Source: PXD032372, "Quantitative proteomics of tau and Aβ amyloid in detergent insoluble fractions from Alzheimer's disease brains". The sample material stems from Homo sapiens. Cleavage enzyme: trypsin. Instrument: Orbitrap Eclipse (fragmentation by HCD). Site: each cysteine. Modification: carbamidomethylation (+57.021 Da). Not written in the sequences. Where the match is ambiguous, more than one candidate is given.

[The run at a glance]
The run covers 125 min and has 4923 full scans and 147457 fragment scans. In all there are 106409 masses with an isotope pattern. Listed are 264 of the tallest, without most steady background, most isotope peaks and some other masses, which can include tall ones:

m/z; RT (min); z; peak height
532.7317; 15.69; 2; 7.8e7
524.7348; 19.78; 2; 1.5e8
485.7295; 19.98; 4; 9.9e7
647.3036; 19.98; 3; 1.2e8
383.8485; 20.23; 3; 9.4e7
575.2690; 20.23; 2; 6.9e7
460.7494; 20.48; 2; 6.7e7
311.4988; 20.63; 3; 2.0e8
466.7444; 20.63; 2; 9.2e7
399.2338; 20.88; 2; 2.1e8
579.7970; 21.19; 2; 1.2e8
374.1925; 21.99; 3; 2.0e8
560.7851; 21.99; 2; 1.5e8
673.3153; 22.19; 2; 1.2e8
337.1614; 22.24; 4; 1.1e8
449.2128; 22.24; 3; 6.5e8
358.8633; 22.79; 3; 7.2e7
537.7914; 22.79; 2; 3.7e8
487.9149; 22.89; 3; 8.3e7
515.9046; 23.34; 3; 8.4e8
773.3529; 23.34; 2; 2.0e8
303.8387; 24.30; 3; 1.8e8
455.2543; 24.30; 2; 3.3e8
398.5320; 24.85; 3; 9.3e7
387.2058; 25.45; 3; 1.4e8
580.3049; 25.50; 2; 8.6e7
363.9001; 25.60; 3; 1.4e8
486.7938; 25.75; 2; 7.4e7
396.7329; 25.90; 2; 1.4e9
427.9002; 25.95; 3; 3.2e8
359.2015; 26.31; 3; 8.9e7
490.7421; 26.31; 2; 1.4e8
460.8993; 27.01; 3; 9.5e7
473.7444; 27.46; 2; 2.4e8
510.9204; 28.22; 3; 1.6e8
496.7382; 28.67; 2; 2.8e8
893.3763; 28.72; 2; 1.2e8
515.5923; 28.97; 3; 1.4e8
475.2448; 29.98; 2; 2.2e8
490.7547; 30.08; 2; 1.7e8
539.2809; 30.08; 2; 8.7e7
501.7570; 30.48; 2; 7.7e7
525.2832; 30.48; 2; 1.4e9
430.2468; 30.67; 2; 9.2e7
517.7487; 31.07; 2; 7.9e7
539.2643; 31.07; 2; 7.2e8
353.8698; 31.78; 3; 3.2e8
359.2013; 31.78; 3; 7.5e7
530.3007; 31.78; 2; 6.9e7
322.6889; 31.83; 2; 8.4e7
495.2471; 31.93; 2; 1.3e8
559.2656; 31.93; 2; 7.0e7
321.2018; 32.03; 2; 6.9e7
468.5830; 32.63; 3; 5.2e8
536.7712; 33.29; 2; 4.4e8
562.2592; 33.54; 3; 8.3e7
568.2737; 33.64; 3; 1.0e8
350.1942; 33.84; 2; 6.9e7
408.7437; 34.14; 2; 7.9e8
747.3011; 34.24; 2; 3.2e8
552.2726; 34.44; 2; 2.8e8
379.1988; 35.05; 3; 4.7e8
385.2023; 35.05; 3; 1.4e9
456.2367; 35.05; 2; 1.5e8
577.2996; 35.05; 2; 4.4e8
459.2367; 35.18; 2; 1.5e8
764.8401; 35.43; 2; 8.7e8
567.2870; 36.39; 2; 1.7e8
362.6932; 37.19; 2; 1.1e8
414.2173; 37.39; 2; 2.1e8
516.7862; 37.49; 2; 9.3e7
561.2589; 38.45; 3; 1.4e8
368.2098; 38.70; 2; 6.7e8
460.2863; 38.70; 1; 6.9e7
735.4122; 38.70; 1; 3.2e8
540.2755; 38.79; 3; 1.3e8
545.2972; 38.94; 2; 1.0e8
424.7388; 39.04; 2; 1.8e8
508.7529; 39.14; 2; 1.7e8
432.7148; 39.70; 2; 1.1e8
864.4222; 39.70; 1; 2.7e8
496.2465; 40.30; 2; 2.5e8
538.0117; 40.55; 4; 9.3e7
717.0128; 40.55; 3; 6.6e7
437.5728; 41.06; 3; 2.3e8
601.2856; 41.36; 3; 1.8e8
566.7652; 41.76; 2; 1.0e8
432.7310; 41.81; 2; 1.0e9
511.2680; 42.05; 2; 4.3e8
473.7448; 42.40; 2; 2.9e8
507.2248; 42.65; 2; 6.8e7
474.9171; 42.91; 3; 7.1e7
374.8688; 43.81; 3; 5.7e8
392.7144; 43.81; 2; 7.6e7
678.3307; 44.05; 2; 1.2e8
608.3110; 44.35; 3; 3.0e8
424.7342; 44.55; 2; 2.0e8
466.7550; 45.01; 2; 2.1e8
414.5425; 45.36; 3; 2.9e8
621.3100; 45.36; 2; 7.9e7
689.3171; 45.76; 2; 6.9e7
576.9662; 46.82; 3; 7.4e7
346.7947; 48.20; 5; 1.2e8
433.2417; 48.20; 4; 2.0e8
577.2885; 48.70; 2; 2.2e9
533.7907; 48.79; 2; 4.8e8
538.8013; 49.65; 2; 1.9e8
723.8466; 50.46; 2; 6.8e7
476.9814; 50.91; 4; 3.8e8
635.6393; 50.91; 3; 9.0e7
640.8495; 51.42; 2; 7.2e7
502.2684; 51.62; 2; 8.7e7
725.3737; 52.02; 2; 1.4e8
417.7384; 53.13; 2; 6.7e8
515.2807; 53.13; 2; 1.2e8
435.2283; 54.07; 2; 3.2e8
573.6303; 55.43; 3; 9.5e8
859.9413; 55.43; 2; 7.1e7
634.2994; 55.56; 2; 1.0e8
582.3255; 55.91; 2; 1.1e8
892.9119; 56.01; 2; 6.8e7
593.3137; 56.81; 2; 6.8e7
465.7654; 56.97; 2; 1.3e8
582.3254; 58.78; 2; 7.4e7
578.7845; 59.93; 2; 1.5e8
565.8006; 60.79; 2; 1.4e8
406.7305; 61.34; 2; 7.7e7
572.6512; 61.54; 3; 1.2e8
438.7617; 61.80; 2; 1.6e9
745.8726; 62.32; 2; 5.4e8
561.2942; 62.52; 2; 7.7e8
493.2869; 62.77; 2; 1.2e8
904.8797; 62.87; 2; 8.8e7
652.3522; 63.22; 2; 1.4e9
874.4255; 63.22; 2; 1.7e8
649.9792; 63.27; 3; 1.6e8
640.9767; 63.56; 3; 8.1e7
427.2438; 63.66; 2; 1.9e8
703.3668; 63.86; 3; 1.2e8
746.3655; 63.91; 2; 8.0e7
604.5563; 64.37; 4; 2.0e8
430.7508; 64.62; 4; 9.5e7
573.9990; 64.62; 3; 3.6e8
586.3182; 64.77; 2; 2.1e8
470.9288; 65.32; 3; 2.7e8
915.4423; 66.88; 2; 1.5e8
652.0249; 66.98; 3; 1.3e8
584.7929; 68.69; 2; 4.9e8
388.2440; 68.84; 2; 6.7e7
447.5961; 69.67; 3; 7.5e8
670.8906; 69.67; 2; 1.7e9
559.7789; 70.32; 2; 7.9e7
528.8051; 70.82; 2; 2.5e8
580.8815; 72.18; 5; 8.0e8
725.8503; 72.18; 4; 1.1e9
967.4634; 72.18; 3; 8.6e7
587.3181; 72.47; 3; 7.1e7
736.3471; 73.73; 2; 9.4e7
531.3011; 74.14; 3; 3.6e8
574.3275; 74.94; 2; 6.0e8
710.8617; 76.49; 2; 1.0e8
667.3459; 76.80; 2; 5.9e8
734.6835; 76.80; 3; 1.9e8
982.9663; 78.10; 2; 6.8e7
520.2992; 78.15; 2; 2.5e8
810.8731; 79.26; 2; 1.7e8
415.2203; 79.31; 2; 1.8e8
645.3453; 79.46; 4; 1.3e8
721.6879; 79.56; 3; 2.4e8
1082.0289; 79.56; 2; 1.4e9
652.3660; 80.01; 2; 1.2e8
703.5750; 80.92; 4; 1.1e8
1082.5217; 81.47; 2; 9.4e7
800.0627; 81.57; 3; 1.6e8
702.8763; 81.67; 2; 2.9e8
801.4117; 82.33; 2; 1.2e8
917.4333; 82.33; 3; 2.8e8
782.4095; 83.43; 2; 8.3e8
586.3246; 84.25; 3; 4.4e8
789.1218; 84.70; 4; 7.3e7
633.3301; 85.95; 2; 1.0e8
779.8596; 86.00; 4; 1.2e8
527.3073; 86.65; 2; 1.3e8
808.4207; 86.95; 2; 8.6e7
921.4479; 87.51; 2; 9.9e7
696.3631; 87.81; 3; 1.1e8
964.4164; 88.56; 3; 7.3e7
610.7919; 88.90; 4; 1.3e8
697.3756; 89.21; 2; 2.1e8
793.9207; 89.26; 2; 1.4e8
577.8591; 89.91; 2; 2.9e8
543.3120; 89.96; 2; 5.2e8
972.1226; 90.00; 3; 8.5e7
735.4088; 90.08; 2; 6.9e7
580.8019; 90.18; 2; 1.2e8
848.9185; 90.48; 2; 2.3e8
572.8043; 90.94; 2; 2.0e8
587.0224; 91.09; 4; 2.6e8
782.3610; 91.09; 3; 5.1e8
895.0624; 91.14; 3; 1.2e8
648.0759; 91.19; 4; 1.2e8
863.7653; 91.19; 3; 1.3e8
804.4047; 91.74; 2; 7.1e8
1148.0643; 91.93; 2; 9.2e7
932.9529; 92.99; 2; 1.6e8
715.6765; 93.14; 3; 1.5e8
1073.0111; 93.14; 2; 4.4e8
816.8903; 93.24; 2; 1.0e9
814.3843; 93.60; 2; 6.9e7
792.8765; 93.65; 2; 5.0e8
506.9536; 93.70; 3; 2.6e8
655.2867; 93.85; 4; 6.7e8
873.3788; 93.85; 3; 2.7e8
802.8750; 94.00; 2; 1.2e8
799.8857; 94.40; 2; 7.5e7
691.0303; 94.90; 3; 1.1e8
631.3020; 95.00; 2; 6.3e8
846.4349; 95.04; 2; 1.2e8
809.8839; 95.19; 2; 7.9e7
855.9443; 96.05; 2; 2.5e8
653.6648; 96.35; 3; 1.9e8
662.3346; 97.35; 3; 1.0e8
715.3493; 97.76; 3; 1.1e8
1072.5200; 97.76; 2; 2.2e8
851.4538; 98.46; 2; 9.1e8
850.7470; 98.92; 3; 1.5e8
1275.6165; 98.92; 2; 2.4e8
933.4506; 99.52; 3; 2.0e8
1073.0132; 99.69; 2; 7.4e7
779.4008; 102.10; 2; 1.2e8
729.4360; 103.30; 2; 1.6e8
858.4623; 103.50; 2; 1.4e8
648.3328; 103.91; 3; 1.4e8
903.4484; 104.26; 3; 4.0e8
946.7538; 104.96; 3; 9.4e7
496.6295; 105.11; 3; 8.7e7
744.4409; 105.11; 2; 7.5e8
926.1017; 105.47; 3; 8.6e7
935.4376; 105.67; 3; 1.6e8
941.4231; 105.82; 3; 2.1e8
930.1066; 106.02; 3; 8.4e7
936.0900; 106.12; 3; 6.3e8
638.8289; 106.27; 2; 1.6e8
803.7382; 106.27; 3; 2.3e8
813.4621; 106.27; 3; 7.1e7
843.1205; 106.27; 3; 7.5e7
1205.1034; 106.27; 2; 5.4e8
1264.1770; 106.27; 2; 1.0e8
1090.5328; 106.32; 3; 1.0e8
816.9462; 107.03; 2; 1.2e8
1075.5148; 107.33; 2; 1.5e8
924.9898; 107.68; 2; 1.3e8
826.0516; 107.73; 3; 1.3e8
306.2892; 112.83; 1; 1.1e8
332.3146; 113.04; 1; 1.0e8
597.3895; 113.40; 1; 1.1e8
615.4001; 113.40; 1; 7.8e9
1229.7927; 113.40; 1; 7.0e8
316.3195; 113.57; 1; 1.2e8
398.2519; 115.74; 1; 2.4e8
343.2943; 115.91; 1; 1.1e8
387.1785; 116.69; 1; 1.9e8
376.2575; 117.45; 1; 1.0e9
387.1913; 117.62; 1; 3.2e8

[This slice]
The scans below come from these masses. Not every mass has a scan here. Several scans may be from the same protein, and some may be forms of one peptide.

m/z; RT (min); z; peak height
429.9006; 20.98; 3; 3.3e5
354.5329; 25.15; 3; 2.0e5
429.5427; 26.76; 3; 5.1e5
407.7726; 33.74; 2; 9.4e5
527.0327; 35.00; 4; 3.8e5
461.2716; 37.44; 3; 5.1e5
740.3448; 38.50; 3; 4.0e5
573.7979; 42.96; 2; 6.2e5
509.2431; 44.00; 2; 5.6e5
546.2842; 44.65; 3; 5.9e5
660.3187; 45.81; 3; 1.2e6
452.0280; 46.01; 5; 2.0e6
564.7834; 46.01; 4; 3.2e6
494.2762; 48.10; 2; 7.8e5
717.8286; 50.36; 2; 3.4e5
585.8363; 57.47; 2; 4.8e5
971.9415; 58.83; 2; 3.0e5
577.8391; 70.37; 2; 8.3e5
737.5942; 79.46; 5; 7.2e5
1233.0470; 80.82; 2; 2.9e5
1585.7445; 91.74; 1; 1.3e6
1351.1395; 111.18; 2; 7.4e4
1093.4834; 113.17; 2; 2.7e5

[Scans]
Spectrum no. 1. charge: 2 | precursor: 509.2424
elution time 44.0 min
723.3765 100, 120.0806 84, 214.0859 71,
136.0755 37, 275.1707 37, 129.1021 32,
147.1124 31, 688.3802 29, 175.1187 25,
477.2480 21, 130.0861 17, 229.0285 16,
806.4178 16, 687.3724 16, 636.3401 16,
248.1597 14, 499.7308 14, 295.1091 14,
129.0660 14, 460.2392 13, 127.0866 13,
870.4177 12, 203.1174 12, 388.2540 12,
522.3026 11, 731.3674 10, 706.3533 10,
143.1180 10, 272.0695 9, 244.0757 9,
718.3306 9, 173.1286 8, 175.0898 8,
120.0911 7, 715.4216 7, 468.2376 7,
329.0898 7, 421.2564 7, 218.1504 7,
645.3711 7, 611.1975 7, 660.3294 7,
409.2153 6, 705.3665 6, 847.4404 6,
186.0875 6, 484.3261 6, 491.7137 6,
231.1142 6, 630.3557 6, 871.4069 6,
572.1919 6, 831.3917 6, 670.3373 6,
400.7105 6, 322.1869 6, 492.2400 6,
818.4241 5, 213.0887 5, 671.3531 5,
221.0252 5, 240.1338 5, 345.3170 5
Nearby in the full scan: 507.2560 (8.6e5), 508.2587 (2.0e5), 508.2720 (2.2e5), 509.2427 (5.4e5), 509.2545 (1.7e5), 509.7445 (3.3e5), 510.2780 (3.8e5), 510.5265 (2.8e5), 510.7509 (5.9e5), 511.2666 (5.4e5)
Likeliest peptide: FM(+15.99)SNTVFR - 99%
From: Phosphatidylinositol 4-phosphate 5-kinase type-1 gamma (PIP5K1C, O60331)
Annotation:
y6	723.3765
Imm-F	120.0806
y1	175.1187
precursor-CH4SO++	477.2480
y7-CH4SO	806.4178
y5	636.3401
b2	295.1091
y7	870.4177
y4	522.3026
y6-NH3	706.3533
y3	421.2564
y6-H2O	705.3665
b2-CH4SO	231.1142
y2	322.1869

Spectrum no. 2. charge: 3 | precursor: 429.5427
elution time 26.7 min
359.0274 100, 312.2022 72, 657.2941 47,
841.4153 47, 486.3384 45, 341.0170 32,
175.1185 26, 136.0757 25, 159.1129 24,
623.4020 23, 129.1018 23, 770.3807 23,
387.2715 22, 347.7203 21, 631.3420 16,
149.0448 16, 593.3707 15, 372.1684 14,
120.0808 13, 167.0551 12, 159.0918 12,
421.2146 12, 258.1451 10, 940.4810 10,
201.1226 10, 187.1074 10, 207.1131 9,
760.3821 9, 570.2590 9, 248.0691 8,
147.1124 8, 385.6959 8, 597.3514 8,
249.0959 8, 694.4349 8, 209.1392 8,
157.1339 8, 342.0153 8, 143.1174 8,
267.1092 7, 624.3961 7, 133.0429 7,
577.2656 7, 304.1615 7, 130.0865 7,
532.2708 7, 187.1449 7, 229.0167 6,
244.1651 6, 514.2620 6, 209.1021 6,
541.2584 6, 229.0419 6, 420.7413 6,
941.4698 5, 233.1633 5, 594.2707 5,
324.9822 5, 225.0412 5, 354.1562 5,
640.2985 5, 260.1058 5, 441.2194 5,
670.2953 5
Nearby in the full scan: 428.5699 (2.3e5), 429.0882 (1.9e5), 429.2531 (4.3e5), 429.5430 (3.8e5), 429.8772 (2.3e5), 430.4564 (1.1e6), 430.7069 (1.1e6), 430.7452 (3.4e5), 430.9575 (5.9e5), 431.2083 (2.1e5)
Likeliest peptide: VCSVALSEHER - 99%
From: Ankyrin repeat domain-containing protein 24 (ANKRD24, Q8TF21)
Annotation:
y5	657.2941
y7	841.4153
y1	175.1185
y6	770.3807
y7++	421.2146
internal SVA	258.1451
y8	940.4810
y4	570.2590
y6++	385.6959
Imm-C(cam)	133.0429
y2	304.1615
y9++	514.2620
y10++	594.2707
b2	260.1058
y3	441.2194

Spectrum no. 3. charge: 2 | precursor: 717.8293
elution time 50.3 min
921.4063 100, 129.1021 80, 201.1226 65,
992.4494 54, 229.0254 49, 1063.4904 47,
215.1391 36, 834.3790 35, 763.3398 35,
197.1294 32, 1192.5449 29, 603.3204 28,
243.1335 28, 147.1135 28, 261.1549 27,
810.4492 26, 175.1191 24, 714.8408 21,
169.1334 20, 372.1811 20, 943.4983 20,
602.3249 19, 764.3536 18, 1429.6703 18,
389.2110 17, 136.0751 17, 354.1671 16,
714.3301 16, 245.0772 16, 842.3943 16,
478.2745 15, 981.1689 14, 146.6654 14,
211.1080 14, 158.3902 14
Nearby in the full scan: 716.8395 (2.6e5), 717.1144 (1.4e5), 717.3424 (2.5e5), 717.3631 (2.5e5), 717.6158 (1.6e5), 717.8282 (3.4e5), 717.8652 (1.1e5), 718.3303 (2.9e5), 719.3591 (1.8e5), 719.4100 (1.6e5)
Likeliest peptide: ELEAASACLDEAR - 99%
From: Ankyrin repeat domain-containing protein 24 (ANKRD24, Q8TF21)
Annotation:
y8	921.4063
y9	992.4494
y10	1063.4904
a2	215.1391
y7	834.3790
y6	763.3398
y11	1192.5449
y5	603.3204
b2	243.1335
y1	175.1191
b3	372.1811
b3-H2O	354.1671
internal DE	245.0772

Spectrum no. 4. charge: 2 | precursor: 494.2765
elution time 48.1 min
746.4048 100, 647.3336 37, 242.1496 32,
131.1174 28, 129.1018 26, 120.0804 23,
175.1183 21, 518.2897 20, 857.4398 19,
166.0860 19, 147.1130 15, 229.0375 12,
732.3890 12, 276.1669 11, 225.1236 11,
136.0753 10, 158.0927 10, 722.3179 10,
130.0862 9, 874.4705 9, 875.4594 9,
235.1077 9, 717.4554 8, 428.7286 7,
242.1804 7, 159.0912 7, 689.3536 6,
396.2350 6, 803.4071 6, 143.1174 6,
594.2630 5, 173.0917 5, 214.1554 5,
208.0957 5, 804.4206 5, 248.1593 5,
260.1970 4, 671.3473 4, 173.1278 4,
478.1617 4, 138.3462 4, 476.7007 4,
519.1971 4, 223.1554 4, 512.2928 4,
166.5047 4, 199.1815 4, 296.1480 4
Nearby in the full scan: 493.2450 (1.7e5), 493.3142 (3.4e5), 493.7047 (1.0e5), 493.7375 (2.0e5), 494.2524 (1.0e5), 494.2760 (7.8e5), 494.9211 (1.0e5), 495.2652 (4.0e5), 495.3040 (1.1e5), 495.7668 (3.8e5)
Likeliest peptide: LQVELETR - 99%
From: Ankyrin repeat domain-containing protein 24 (ANKRD24, Q8TF21)
Annotation:
y6	746.4048
y5	647.3336
b2	242.1496
y1	175.1183
y4	518.2897
y7-NH3	857.4398
y2	276.1669
b2-NH3	225.1236
y1-NH3	158.0927
y7	874.4705
y7-H2O++	428.7286
a2	214.1554

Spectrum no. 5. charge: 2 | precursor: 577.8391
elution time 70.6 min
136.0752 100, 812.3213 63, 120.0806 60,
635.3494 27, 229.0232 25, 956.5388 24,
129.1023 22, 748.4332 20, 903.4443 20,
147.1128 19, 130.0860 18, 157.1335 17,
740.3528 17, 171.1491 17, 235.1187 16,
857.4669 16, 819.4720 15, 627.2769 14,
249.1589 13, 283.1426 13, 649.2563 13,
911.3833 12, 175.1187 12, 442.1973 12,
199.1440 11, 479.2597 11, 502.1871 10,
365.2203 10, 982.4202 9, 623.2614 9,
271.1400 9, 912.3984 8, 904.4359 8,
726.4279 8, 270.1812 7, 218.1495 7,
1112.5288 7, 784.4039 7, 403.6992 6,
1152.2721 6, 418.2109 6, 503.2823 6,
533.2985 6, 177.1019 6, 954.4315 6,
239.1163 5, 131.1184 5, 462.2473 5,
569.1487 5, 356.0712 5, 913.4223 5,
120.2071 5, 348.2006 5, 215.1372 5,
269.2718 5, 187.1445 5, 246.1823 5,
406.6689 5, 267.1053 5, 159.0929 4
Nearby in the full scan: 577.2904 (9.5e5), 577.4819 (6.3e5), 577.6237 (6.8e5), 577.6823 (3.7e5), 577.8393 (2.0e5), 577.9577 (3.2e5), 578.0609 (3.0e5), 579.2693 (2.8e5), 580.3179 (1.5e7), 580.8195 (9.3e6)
Likeliest peptide: VVVMNNILPR - 90%
From: Phosphatidylinositol 4-phosphate 5-kinase type-1 gamma (PIP5K1C, O60331)
Annotation:
y8	956.5388
a2	171.1491
y7	857.4669
y1	175.1187
b2	199.1440
y6	726.4279

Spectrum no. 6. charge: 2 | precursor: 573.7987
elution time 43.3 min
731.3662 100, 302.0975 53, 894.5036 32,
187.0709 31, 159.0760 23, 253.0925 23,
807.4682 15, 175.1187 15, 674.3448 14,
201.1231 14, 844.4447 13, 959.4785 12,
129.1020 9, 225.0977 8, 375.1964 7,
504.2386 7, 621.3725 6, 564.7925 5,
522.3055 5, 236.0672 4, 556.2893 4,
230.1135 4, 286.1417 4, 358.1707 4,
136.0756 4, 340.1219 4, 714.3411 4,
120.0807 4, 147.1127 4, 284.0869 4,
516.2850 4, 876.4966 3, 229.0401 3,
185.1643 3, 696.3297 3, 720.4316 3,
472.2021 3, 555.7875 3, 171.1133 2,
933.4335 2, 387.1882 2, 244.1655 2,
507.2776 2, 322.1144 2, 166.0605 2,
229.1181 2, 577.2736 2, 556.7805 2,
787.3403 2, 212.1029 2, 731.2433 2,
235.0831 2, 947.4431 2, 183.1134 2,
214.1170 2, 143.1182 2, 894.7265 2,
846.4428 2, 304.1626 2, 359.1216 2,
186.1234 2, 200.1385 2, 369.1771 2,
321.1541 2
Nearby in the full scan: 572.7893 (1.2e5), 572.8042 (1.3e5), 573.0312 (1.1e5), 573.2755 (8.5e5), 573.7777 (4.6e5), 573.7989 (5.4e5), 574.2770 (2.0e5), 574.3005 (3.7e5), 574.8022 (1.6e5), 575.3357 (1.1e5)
Likeliest peptide: DHSSVVALYR - 99%
From: Ankyrin repeat domain-containing protein 24 (ANKRD24, Q8TF21)
Annotation:
y8	894.5036
b2	253.0925
y7	807.4682
y1	175.1187
a2	225.0977
y5	621.3725
precursor-H2O++	564.7925
y4	522.3055
Imm-Y	136.0756
b3	340.1219
y9++	516.2850
y8-H2O	876.4966
b7	696.3297
y6	720.4316
y9-H2O++	507.2776
b3-H2O	322.1144
b2-H2O	235.0831
y2-NH3	321.1541

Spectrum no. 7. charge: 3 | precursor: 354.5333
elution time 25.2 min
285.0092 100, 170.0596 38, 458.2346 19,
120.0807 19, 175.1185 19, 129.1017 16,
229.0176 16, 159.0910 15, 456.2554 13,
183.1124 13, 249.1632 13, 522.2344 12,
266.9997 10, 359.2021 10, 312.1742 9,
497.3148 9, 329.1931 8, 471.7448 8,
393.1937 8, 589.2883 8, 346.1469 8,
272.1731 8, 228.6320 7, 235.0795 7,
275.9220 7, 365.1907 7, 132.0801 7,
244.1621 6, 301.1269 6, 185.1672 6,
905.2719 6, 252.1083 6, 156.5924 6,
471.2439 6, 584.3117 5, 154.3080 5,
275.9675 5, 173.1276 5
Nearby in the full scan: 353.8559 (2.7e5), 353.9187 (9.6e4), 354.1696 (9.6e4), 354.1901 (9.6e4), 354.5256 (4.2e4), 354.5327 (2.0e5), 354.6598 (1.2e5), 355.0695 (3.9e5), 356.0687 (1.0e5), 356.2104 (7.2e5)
Likeliest peptide: INHLGAPSPR - 90%
From: Protocadherin alpha-C2 (PCDHAC2, Q9Y5I4)
Annotation:
y1	175.1185
y4	456.2554
y3	359.2021
y2	272.1731
y4++	228.6320
b3	365.1907
y6	584.3117

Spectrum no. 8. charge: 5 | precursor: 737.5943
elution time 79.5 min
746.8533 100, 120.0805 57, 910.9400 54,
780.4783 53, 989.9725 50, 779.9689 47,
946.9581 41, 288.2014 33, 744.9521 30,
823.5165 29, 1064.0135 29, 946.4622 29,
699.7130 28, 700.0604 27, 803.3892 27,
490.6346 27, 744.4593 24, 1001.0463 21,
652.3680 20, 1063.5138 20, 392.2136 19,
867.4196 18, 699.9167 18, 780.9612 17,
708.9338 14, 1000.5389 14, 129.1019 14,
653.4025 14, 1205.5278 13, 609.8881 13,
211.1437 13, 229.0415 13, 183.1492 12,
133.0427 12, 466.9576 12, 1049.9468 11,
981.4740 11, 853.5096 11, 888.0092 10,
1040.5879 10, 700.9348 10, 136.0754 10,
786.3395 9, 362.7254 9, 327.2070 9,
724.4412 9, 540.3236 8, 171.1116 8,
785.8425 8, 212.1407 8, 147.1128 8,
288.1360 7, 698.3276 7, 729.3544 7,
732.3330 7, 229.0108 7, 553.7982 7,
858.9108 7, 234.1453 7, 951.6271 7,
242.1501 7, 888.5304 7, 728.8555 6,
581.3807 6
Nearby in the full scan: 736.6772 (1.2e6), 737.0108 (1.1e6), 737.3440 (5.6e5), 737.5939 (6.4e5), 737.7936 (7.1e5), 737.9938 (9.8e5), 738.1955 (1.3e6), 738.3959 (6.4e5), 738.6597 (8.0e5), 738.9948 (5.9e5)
Likeliest peptide: GR(+28.03)GGALLAVKPLGPTAAFSASQIPSEREEAQYDLR - 80% / none of these - 20%
From: Phosphatidylinositol 4-phosphate 5-kinase type-1 gamma (PIP5K1C, O60331), if the peptide is right
Annotation:
y12++	746.8533
Imm-F	120.0805
y15++	910.9400
y17++	989.9725
b17++	779.9689
y16++ 13C	946.9581
y2	288.2014
b9	823.5165
y18++ 13C	1064.0135
y16++	946.4622
y13++	803.3892
b16++	744.4593
y18++	1063.5138
y14++	867.4196
b15++	708.9338
b7	653.4025
b13++	609.8881
internal PL	211.1437
internal PL-CO	183.1492
y17-NH3++	981.4740
b18++	853.5096
b19-H2O++	888.0092
Imm-Y	136.0754
b8++	362.7254
b7++	327.2070
b8	724.4412
b6	540.3236
internal AV	171.1116
y11++	698.3276
y14-NH3++	858.9108
b10	951.6271
internal QI	242.1501
b12++	581.3807

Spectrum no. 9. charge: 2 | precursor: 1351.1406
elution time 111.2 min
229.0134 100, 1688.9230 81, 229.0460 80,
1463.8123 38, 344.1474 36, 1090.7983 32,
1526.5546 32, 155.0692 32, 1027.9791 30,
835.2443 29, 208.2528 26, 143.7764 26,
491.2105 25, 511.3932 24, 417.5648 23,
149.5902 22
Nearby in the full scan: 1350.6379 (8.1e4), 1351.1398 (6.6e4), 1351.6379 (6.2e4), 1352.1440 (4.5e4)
Likeliest peptide: DLDFMQDM(+15.99)PEGLLLDADTFSALVK isolated at M+1 - 45% / DLDFM(+15.99)QDMPEGLLLDADTFSALVK isolated at M+1 - 15% / none of these - 40%
From: Phosphatidylinositol 4-phosphate 5-kinase type-1 gamma (PIP5K1C, O60331), if the peptide is right
Annotation under the best match:
y16	1688.9230
b3	344.1474
b4	491.2105

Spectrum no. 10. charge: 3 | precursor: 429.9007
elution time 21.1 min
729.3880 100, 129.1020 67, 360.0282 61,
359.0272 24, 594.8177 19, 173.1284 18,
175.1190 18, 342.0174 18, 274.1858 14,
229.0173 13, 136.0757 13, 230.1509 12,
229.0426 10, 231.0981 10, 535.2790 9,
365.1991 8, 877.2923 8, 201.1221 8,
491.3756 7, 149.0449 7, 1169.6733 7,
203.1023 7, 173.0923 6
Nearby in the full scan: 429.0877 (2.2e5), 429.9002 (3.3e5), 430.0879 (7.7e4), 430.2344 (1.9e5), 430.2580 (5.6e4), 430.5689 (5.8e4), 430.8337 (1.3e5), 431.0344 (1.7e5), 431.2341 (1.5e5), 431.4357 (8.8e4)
Likeliest peptide: VTETKPTGAEVR - 90%
From: Ankyrin repeat domain-containing protein 24 (ANKRD24, Q8TF21)
Annotation:
y7	729.3880
y11++	594.8177
a2	173.1284
y1	175.1190
y2	274.1858
internal TK	230.1509
internal TE	231.0981
y10-H2O++	535.2790
y7++	365.1991
b2	201.1221
internal TE-CO	203.1023

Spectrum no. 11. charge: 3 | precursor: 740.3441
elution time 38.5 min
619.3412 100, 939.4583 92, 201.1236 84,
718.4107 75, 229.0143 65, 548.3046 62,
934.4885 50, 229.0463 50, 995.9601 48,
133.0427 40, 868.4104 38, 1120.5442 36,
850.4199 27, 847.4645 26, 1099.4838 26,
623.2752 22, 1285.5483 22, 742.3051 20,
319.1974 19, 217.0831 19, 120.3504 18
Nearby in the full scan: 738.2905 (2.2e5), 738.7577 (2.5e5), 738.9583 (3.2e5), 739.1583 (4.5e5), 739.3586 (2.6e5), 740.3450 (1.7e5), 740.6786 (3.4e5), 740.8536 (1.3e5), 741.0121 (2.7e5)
Likeliest peptide: EVPREEGAACGESEVAGATATK - 90%
From: Ankyrin repeat domain-containing protein 24 (ANKRD24, Q8TF21)
Annotation:
y7	619.3412
b9	939.4583
a2	201.1236
y8	718.4107
y6	548.3046
y10	934.4885
y20++	995.9601
Imm-C(cam)	133.0427
b8	868.4104
y12	1120.5442
b10	1099.4838
b12	1285.5483
b14-H2O++	742.3051
y3	319.1974
internal ES	217.0831

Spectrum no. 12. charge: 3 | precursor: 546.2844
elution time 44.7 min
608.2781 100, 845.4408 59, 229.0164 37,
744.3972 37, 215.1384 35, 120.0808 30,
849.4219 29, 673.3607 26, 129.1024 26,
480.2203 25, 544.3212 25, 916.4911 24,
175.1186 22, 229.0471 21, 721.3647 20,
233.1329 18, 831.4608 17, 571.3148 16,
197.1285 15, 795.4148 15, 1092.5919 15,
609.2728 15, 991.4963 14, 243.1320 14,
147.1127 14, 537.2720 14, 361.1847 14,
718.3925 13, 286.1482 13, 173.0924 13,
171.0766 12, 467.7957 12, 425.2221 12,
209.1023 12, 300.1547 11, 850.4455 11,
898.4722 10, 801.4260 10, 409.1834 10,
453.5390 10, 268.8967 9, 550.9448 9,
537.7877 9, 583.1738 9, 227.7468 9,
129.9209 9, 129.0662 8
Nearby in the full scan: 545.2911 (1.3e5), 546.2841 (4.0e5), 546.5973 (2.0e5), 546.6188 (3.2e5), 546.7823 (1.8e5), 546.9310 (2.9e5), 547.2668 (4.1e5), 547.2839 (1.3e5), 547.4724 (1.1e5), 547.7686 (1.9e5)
Likeliest peptide: HAAEAQLATAEQQLR - 99%
From: Ankyrin repeat domain-containing protein 24 (ANKRD24, Q8TF21)
Annotation:
b6	608.2781
y7	845.4408
y6	744.3972
y5	673.3607
b5	480.2203
y4	544.3212
y8	916.4911
y1	175.1186
b7	721.3647
b7++	361.1847
internal AT	173.0924
b2	209.1023
y8-H2O	898.4722
b4	409.1834

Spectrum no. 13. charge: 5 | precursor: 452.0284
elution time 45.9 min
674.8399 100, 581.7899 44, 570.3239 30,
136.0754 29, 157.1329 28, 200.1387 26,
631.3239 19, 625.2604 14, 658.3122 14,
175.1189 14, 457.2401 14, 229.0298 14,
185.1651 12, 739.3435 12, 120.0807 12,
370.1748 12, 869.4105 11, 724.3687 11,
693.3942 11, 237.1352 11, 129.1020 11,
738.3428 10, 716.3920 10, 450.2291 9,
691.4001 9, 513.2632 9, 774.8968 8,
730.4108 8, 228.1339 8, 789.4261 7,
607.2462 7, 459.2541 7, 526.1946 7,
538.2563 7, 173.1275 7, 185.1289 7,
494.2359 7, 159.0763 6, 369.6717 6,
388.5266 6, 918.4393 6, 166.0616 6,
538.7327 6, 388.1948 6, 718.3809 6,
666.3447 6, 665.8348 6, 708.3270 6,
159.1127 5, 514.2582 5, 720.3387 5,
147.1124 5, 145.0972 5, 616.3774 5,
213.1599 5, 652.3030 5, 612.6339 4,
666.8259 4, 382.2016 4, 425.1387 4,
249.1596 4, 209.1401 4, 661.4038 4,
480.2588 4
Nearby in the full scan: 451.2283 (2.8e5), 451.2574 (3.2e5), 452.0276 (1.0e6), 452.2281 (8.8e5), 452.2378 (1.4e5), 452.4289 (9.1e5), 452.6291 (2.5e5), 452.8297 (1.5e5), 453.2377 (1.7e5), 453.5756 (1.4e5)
Likeliest peptide: ALVHDGDTVSVHRPSFYAER - 99%
From: Phosphatidylinositol 4-phosphate 5-kinase type-1 gamma (PIP5K1C, O60331)
Annotation:
y11++	674.8399
y9++	581.7899
Imm-Y	136.0754
a2	157.1329
y10++	631.3239
y17+++	658.3122
y1	175.1189
internal LV-CO	185.1651
Imm-F	120.0807
y7	869.4105
y12++	724.3687
internal VH	237.1352
y11+++	450.2291
y8++	513.2632
y13++	774.8968
y4	538.2563
b2	185.1289
y9+++ 13C	388.5266
y16++	918.4393
y9+++	388.1948
y11-H2O++	665.8348
b7	708.3270
internal LV	213.1599
y16+++	612.6339
internal HDGD	425.1387
internal VH-CO	209.1401

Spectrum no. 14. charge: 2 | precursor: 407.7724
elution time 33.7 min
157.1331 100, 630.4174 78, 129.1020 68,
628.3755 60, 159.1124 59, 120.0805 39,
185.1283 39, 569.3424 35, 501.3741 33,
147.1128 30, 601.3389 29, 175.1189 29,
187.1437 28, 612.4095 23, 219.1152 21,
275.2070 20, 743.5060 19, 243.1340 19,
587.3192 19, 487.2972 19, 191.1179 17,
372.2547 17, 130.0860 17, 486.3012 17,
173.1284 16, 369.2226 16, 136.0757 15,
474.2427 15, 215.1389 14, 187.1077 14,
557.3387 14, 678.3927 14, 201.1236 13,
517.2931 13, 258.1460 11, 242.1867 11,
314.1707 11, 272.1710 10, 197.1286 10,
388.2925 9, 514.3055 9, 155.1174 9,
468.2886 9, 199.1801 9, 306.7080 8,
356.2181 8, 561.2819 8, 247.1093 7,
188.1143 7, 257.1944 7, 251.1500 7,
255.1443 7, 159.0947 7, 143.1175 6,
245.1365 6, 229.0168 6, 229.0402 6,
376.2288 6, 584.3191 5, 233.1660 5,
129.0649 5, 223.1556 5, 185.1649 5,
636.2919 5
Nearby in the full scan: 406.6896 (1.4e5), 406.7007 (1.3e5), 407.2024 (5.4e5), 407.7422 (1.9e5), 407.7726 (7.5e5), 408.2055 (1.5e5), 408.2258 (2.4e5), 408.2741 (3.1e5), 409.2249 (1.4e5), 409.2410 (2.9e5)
Likeliest peptide: ALELLKK - 70% / ALELIKK - 30%
From: Interferon-induced protein with tetratricopeptide repeats 5 (IFIT5, Q13325) (or a close relative)
Annotation under the best match:
a2	157.1331
y5	630.4174
y1-H2O	129.1020
b2	185.1283
y4	501.3741
y1	147.1128
y5-H2O	612.4095
y2	275.2070
y6	743.5060
y6++	372.2547
y1-NH3	130.0860
b3	314.1707
y3	388.2925
y5-H2O++	306.7080
internal LEL	356.2181
Probably mixed in: SVAATIPR, charge 2, m/z 407.74; its peaks: y1 175.1189, b2 187.1077, b3 258.1460, y2 272.1710, y4 486.3012, y5 557.3387, y6 628.3755

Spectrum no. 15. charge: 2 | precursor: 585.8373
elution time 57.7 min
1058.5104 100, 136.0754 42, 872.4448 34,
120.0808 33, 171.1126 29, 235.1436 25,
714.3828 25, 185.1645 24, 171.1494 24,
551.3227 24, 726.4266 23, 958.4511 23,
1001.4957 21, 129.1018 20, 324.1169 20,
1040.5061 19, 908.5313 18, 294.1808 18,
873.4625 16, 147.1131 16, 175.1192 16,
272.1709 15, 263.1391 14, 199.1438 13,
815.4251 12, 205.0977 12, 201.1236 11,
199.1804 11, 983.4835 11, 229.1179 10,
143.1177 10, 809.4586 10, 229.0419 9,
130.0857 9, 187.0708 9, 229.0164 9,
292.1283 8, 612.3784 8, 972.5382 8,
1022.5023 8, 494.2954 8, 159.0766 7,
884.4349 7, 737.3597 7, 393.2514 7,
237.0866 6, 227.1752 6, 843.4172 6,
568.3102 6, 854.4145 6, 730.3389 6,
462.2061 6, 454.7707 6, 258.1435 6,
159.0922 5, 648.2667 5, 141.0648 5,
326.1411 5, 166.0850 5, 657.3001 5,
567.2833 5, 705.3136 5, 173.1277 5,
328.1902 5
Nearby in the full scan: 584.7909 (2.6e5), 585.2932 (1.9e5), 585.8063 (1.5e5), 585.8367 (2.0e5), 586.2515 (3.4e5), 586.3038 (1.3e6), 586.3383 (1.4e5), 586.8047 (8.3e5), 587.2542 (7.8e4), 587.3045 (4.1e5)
Against scan 5, this peptide measures about 16.00 Da heavier. Shared peaks include scan 5's b2, y1 and y6. Moved by the same mass: scan 5's y7 to 873.4625, y8 to 972.5382.
Likeliest peptide: VVVM(+15.99)NNILPR - 90%
From: Phosphatidylinositol 4-phosphate 5-kinase type-1 gamma (PIP5K1C, O60331)
Annotation:
a2	171.1494
y6	726.4266
y8-CH4SO	908.5313
y7	873.4625
y1	175.1192
y2	272.1709
b2	199.1438
y7-CH4SO	809.4586
y5	612.3784
y8	972.5382

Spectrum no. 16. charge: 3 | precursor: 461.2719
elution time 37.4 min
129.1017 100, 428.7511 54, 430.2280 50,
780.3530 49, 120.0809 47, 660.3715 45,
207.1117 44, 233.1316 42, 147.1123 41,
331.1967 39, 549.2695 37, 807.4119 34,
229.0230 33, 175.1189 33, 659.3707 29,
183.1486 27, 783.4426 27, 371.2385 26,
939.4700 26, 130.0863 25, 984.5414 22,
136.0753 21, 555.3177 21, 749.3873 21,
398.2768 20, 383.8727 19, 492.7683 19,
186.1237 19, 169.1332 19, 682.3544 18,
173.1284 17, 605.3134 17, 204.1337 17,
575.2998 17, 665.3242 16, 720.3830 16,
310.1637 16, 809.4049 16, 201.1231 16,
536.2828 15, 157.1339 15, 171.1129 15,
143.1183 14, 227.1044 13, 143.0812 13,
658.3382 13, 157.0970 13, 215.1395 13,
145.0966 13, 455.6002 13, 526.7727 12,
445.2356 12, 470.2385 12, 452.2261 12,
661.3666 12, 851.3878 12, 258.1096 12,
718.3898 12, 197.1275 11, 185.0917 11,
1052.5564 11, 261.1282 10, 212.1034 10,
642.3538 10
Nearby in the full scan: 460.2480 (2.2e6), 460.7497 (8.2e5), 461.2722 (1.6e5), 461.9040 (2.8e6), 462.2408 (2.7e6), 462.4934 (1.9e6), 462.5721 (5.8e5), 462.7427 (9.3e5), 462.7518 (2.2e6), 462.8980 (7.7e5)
Likeliest peptide: KGLVPTKLDPEGK - 99%
From: Ankyrin repeat domain-containing protein 24 (ANKRD24, Q8TF21)
Annotation:
y1-H2O	129.1017
y4	430.2280
y1	147.1123
y1-NH3	130.0863
y9	984.5414
b4	398.2768
y9++	492.7683
b2	186.1237
y2	204.1337
y6	658.3382
precursor-NH3+++	455.6002
Probably mixed in: AADEDVFR, charge 2, m/z 461.72; its peaks: b2 143.0812, y1 175.1189, b3 258.1096, y4 536.2828, y5 665.3242, y6 780.3530, y7 851.3878

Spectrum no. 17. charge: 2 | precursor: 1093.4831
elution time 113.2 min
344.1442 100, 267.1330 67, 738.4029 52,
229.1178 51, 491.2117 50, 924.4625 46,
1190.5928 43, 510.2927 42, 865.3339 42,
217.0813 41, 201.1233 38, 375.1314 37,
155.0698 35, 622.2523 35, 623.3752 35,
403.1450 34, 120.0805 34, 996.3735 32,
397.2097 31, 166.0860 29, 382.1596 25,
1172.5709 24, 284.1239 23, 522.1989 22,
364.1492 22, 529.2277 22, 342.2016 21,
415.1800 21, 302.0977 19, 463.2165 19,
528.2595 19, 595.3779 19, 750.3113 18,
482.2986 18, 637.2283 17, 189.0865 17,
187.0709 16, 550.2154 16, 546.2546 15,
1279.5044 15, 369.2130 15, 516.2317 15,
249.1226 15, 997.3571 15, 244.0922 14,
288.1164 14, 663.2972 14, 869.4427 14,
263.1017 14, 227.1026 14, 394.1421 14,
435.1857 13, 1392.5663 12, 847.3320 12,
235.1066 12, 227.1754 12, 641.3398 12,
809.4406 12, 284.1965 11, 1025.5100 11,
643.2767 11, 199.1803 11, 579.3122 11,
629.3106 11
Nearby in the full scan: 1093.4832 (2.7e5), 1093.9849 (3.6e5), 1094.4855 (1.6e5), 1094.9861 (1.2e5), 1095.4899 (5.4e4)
Likeliest peptide: DLDFMQDMPEGLLLDADTF - 99%
From: Phosphatidylinositol 4-phosphate 5-kinase type-1 gamma (PIP5K1C, O60331)
Annotation:
b3	344.1442
y2	267.1330
b2	229.1178
b4	491.2117
y11	1190.5928
internal PEGLL	510.2927
b7	865.3339
internal DT	217.0813
a2	201.1233
internal MQD	375.1314
b5	622.2523
internal PEGLLL	623.3752
internal DADT	403.1450
Imm-F	120.0805
b8	996.3735
internal PEGL	397.2097
y1	166.0860
y3	382.1596
y11-H2O	1172.5709
internal PEG	284.1239
internal DFMQ	522.1989
y3-H2O	364.1492
internal LLD	342.2016
internal LDAD	415.1800
internal DAD	302.0977
a4	463.2165
b6	750.3113
internal DT-CO	189.0865
internal EG	187.0709
y5-H2O	550.2154
b11	1279.5044
y2-H2O	249.1226
internal QD	244.0922
internal ADT	288.1164
y6-H2O	663.2972
internal DF	263.1017
internal PE	227.1026
internal DFM	394.1421
y4-H2O	435.1857
b12	1392.5663
b7-H2O	847.3320
internal DF-CO	235.1066
internal LL	227.1754
internal GLL	284.1965
internal LL-CO	199.1803

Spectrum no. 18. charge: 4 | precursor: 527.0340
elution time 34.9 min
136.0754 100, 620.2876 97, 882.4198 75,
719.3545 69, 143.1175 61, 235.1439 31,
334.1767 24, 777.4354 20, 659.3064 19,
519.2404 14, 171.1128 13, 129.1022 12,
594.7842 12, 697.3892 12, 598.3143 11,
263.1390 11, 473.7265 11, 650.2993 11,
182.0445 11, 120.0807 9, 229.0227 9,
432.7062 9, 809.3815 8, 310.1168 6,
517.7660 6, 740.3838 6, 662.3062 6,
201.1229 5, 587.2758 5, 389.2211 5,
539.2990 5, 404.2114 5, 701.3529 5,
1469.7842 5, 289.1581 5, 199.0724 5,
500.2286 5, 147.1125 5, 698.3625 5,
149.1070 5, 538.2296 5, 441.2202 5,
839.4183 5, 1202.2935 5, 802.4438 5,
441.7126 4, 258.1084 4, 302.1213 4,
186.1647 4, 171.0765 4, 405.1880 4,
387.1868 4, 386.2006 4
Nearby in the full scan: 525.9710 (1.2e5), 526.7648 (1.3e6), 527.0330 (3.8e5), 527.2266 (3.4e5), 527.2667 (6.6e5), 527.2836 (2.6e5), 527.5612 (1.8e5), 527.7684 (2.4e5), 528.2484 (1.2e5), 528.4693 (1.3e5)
Likeliest peptide: KAAPTEVLSMTAQPGPGHGKK - 90%
From: Phosphatidylinositol 4-phosphate 5-kinase type-1 gamma (PIP5K1C, O60331)
Annotation:
b5++	235.1439
y8	777.4354
y1-H2O	129.1022
b7	697.3892
b6	598.3143
y8++	389.2211
y11++	539.2990
y1	147.1125

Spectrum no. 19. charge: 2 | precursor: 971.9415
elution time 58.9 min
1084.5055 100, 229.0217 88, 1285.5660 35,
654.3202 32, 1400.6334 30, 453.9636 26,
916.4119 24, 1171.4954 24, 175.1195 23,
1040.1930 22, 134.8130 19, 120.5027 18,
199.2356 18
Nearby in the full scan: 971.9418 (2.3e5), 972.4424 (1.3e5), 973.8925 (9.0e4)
Likeliest peptide: VLDTNDNSPAFDQSTYR - 90%
From: Protocadherin alpha-C2 (PCDHAC2, Q9Y5I4)
Annotation:
y9	1084.5055
y11	1285.5660
y5	654.3202
y12	1400.6334
y7	916.4119
y1	175.1195

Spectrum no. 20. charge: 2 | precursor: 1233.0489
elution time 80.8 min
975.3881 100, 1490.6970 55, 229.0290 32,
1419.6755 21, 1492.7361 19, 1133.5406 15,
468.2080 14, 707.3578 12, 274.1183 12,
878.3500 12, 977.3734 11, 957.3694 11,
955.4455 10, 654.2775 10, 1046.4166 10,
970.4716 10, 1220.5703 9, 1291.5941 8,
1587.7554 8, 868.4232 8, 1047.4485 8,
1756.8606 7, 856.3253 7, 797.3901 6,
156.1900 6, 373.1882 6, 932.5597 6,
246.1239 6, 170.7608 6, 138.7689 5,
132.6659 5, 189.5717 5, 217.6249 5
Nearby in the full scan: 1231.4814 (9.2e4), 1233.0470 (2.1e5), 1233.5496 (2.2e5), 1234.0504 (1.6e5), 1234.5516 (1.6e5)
Likeliest peptide: SWVYSPLHYSAQAPPASDGESDT - 90%
From: Phosphatidylinositol 4-phosphate 5-kinase type-1 gamma (PIP5K1C, O60331)
Annotation:
y10	975.3881
b13	1490.6970
b12	1419.6755
b9	1133.5406
internal PPASD	468.2080
b2	274.1183
y9	878.3500
y10-H2O	957.3694
y11	1046.4166
b8	970.4716
b10	1220.5703
b11	1291.5941
b14	1587.7554
b3	373.1882
a2	246.1239

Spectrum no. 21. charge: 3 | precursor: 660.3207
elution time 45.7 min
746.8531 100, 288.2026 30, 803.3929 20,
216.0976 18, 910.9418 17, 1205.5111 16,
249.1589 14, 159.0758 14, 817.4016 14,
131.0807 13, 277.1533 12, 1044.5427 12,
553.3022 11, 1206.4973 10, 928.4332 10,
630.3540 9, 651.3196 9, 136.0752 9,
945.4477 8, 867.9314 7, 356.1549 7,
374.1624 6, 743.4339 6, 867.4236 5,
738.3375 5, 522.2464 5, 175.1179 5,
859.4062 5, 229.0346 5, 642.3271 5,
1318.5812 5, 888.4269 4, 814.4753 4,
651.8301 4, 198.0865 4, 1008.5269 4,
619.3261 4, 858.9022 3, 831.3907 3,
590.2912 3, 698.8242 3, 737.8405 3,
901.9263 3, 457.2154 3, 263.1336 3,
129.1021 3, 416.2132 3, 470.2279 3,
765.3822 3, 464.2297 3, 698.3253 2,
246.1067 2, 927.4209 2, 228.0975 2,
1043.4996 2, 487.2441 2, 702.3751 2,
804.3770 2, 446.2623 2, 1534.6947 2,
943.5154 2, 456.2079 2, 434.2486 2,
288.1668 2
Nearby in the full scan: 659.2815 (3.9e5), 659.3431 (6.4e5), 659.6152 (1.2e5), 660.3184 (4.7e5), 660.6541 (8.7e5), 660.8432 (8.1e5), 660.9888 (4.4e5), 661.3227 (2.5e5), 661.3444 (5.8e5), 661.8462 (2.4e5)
Likeliest peptide: SASQIPSEREEAQYDLR - 99%
From: Phosphatidylinositol 4-phosphate 5-kinase type-1 gamma (PIP5K1C, O60331)
Annotation:
y12++	746.8531
y2	288.2026
y13++	803.3929
internal SQ	216.0976
y15++	910.9418
b2	159.0758
a2	131.0807
Imm-Y	136.0752
y14++ 13C	867.9314
b4-H2O	356.1549
b4	374.1624
y14++	867.4236
y12-NH3++	738.3375
y1	175.1179
y14-NH3++ 13C	859.4062
internal SQ-H2O	198.0865
y14-NH3++	858.9022
y9++	590.2912
b13-NH3++	698.8242
y12-H2O++	737.8405
y15-H2O++	901.9263
b5-NH3	470.2279
y6	765.3822
y11++	698.3253
b3	246.1067
b3-H2O	228.0975
b5	487.2441

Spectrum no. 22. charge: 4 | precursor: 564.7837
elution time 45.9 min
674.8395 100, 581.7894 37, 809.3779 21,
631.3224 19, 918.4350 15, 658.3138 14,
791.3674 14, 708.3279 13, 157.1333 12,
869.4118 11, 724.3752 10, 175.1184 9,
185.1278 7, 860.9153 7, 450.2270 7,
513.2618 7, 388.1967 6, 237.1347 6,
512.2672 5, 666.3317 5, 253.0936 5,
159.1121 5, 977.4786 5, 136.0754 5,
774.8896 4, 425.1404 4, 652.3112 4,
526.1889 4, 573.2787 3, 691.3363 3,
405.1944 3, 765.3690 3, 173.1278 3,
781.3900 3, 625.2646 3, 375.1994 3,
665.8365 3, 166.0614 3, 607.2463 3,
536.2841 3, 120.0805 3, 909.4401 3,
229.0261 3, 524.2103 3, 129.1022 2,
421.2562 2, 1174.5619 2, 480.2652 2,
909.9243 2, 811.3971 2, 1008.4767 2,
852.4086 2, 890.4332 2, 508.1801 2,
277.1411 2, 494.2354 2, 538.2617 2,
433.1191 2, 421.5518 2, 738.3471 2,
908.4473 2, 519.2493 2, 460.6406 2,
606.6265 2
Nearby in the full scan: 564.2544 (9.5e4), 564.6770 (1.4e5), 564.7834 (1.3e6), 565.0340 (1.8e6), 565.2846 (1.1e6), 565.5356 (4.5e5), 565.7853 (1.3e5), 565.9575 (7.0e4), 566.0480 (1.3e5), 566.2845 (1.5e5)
Same neutral mass as scan 13, in a different charge state and at about the same time. The peaks in common include that scan's y9+++, y10++, y11++, y11+++, y12++, y13++, y16++ and y17+++.
Likeliest peptide: ALVHDGDTVSVHRPSFYAER - 99%
From: Phosphatidylinositol 4-phosphate 5-kinase type-1 gamma (PIP5K1C, O60331)
Annotation:
y11++	674.8395
y9++	581.7894
b8	809.3779
y10++	631.3224
y16++	918.4350
y17+++	658.3138
b8-H2O	791.3674
b7	708.3279
a2	157.1333
y7	869.4118
y12++	724.3752
y1	175.1184
b2	185.1278
y15++	860.9153
y11+++	450.2270
y8++	513.2618
y9+++	388.1967
internal VH	237.1347
y11-NH3++	666.3317
internal HD	253.0936
b10-H2O	977.4786
Imm-Y	136.0754
y13++	774.8896
internal HDGD	425.1404
y9-NH3++	573.2787
y18+++	691.3363
b8++	405.1944
y3	375.1994
y11-H2O++	665.8365
b5	536.2841
Imm-F	120.0805
y16-H2O++	909.4401
b4	421.2562
internal SVHR	480.2652
y16-NH3++	909.9243
y8-NH3	1008.4767
y15-NH3++	852.4086
b9-H2O	890.4332
y4	538.2617
b9	908.4473

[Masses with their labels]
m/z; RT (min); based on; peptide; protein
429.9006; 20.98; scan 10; VTETKPTGAEVR; ANKRD24
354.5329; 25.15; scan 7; INHLGAPSPR; PCDHAC2
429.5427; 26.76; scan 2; VCSVALSEHER; ANKRD24
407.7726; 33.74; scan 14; ALELLKK (I or L uncertain); IFIT5 (or a close relative)
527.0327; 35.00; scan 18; KAAPTEVLSMTAQPGPGHGKK; PIP5K1C
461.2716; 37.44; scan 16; KGLVPTKLDPEGK; ANKRD24
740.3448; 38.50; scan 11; EVPREEGAACGESEVAGATATK; ANKRD24
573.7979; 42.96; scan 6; DHSSVVALYR; ANKRD24
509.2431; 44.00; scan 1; FM(+15.99)SNTVFR; PIP5K1C
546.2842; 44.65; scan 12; HAAEAQLATAEQQLR; ANKRD24
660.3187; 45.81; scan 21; SASQIPSEREEAQYDLR; PIP5K1C
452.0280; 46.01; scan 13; ALVHDGDTVSVHRPSFYAER; PIP5K1C
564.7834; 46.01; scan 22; ALVHDGDTVSVHRPSFYAER; PIP5K1C
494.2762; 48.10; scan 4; LQVELETR; ANKRD24
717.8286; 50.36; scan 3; ELEAASACLDEAR; ANKRD24
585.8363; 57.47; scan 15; VVVM(+15.99)NNILPR; PIP5K1C
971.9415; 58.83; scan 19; VLDTNDNSPAFDQSTYR; PCDHAC2
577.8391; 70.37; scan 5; VVVMNNILPR; PIP5K1C
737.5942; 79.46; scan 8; GR(+28.03)GGALLAVKPLGPTAAFSASQIPSEREEAQYDLR (uncertain); PIP5K1C, if the peptide is right
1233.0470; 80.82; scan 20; SWVYSPLHYSAQAPPASDGESDT; PIP5K1C
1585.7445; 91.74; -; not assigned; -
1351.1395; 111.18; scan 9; DLDFMQDM(+15.99)PEGLLLDADTFSALVK isolated at M+1 (only a guess); PIP5K1C, if the peptide is right
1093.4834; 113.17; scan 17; DLDFMQDMPEGLLLDADTF; PIP5K1C

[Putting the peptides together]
- Scans 1, 5, 13, 15, 17, 18, 20, 21 and 22: 7 peptides of Phosphatidylinositol 4-phosphate 5-kinase type-1 gamma (PIP5K1C, O60331). These scans cover residues 37-57, 235-244, 277-295, 415-434, 438-445, 476-492 and 646-668 of its 668 residues. Scans 8 and 9 may belong here too.
- Scans 2, 3, 4, 6, 10, 11, 12 and 16: 8 peptides of Ankyrin repeat domain-containing protein 24 (ANKRD24, Q8TF21). These scans cover residues 71-83, 517-538, 596-607, 721-728, 807-819, 959-969, 1014-1028 and 1104-1113 of its 1146 residues.
- Scans 7 and 19: 2 peptides of Protocadherin alpha-C2 (PCDHAC2, Q9Y5I4). These scans cover residues 79-88 and 247-263 of its 1007 residues.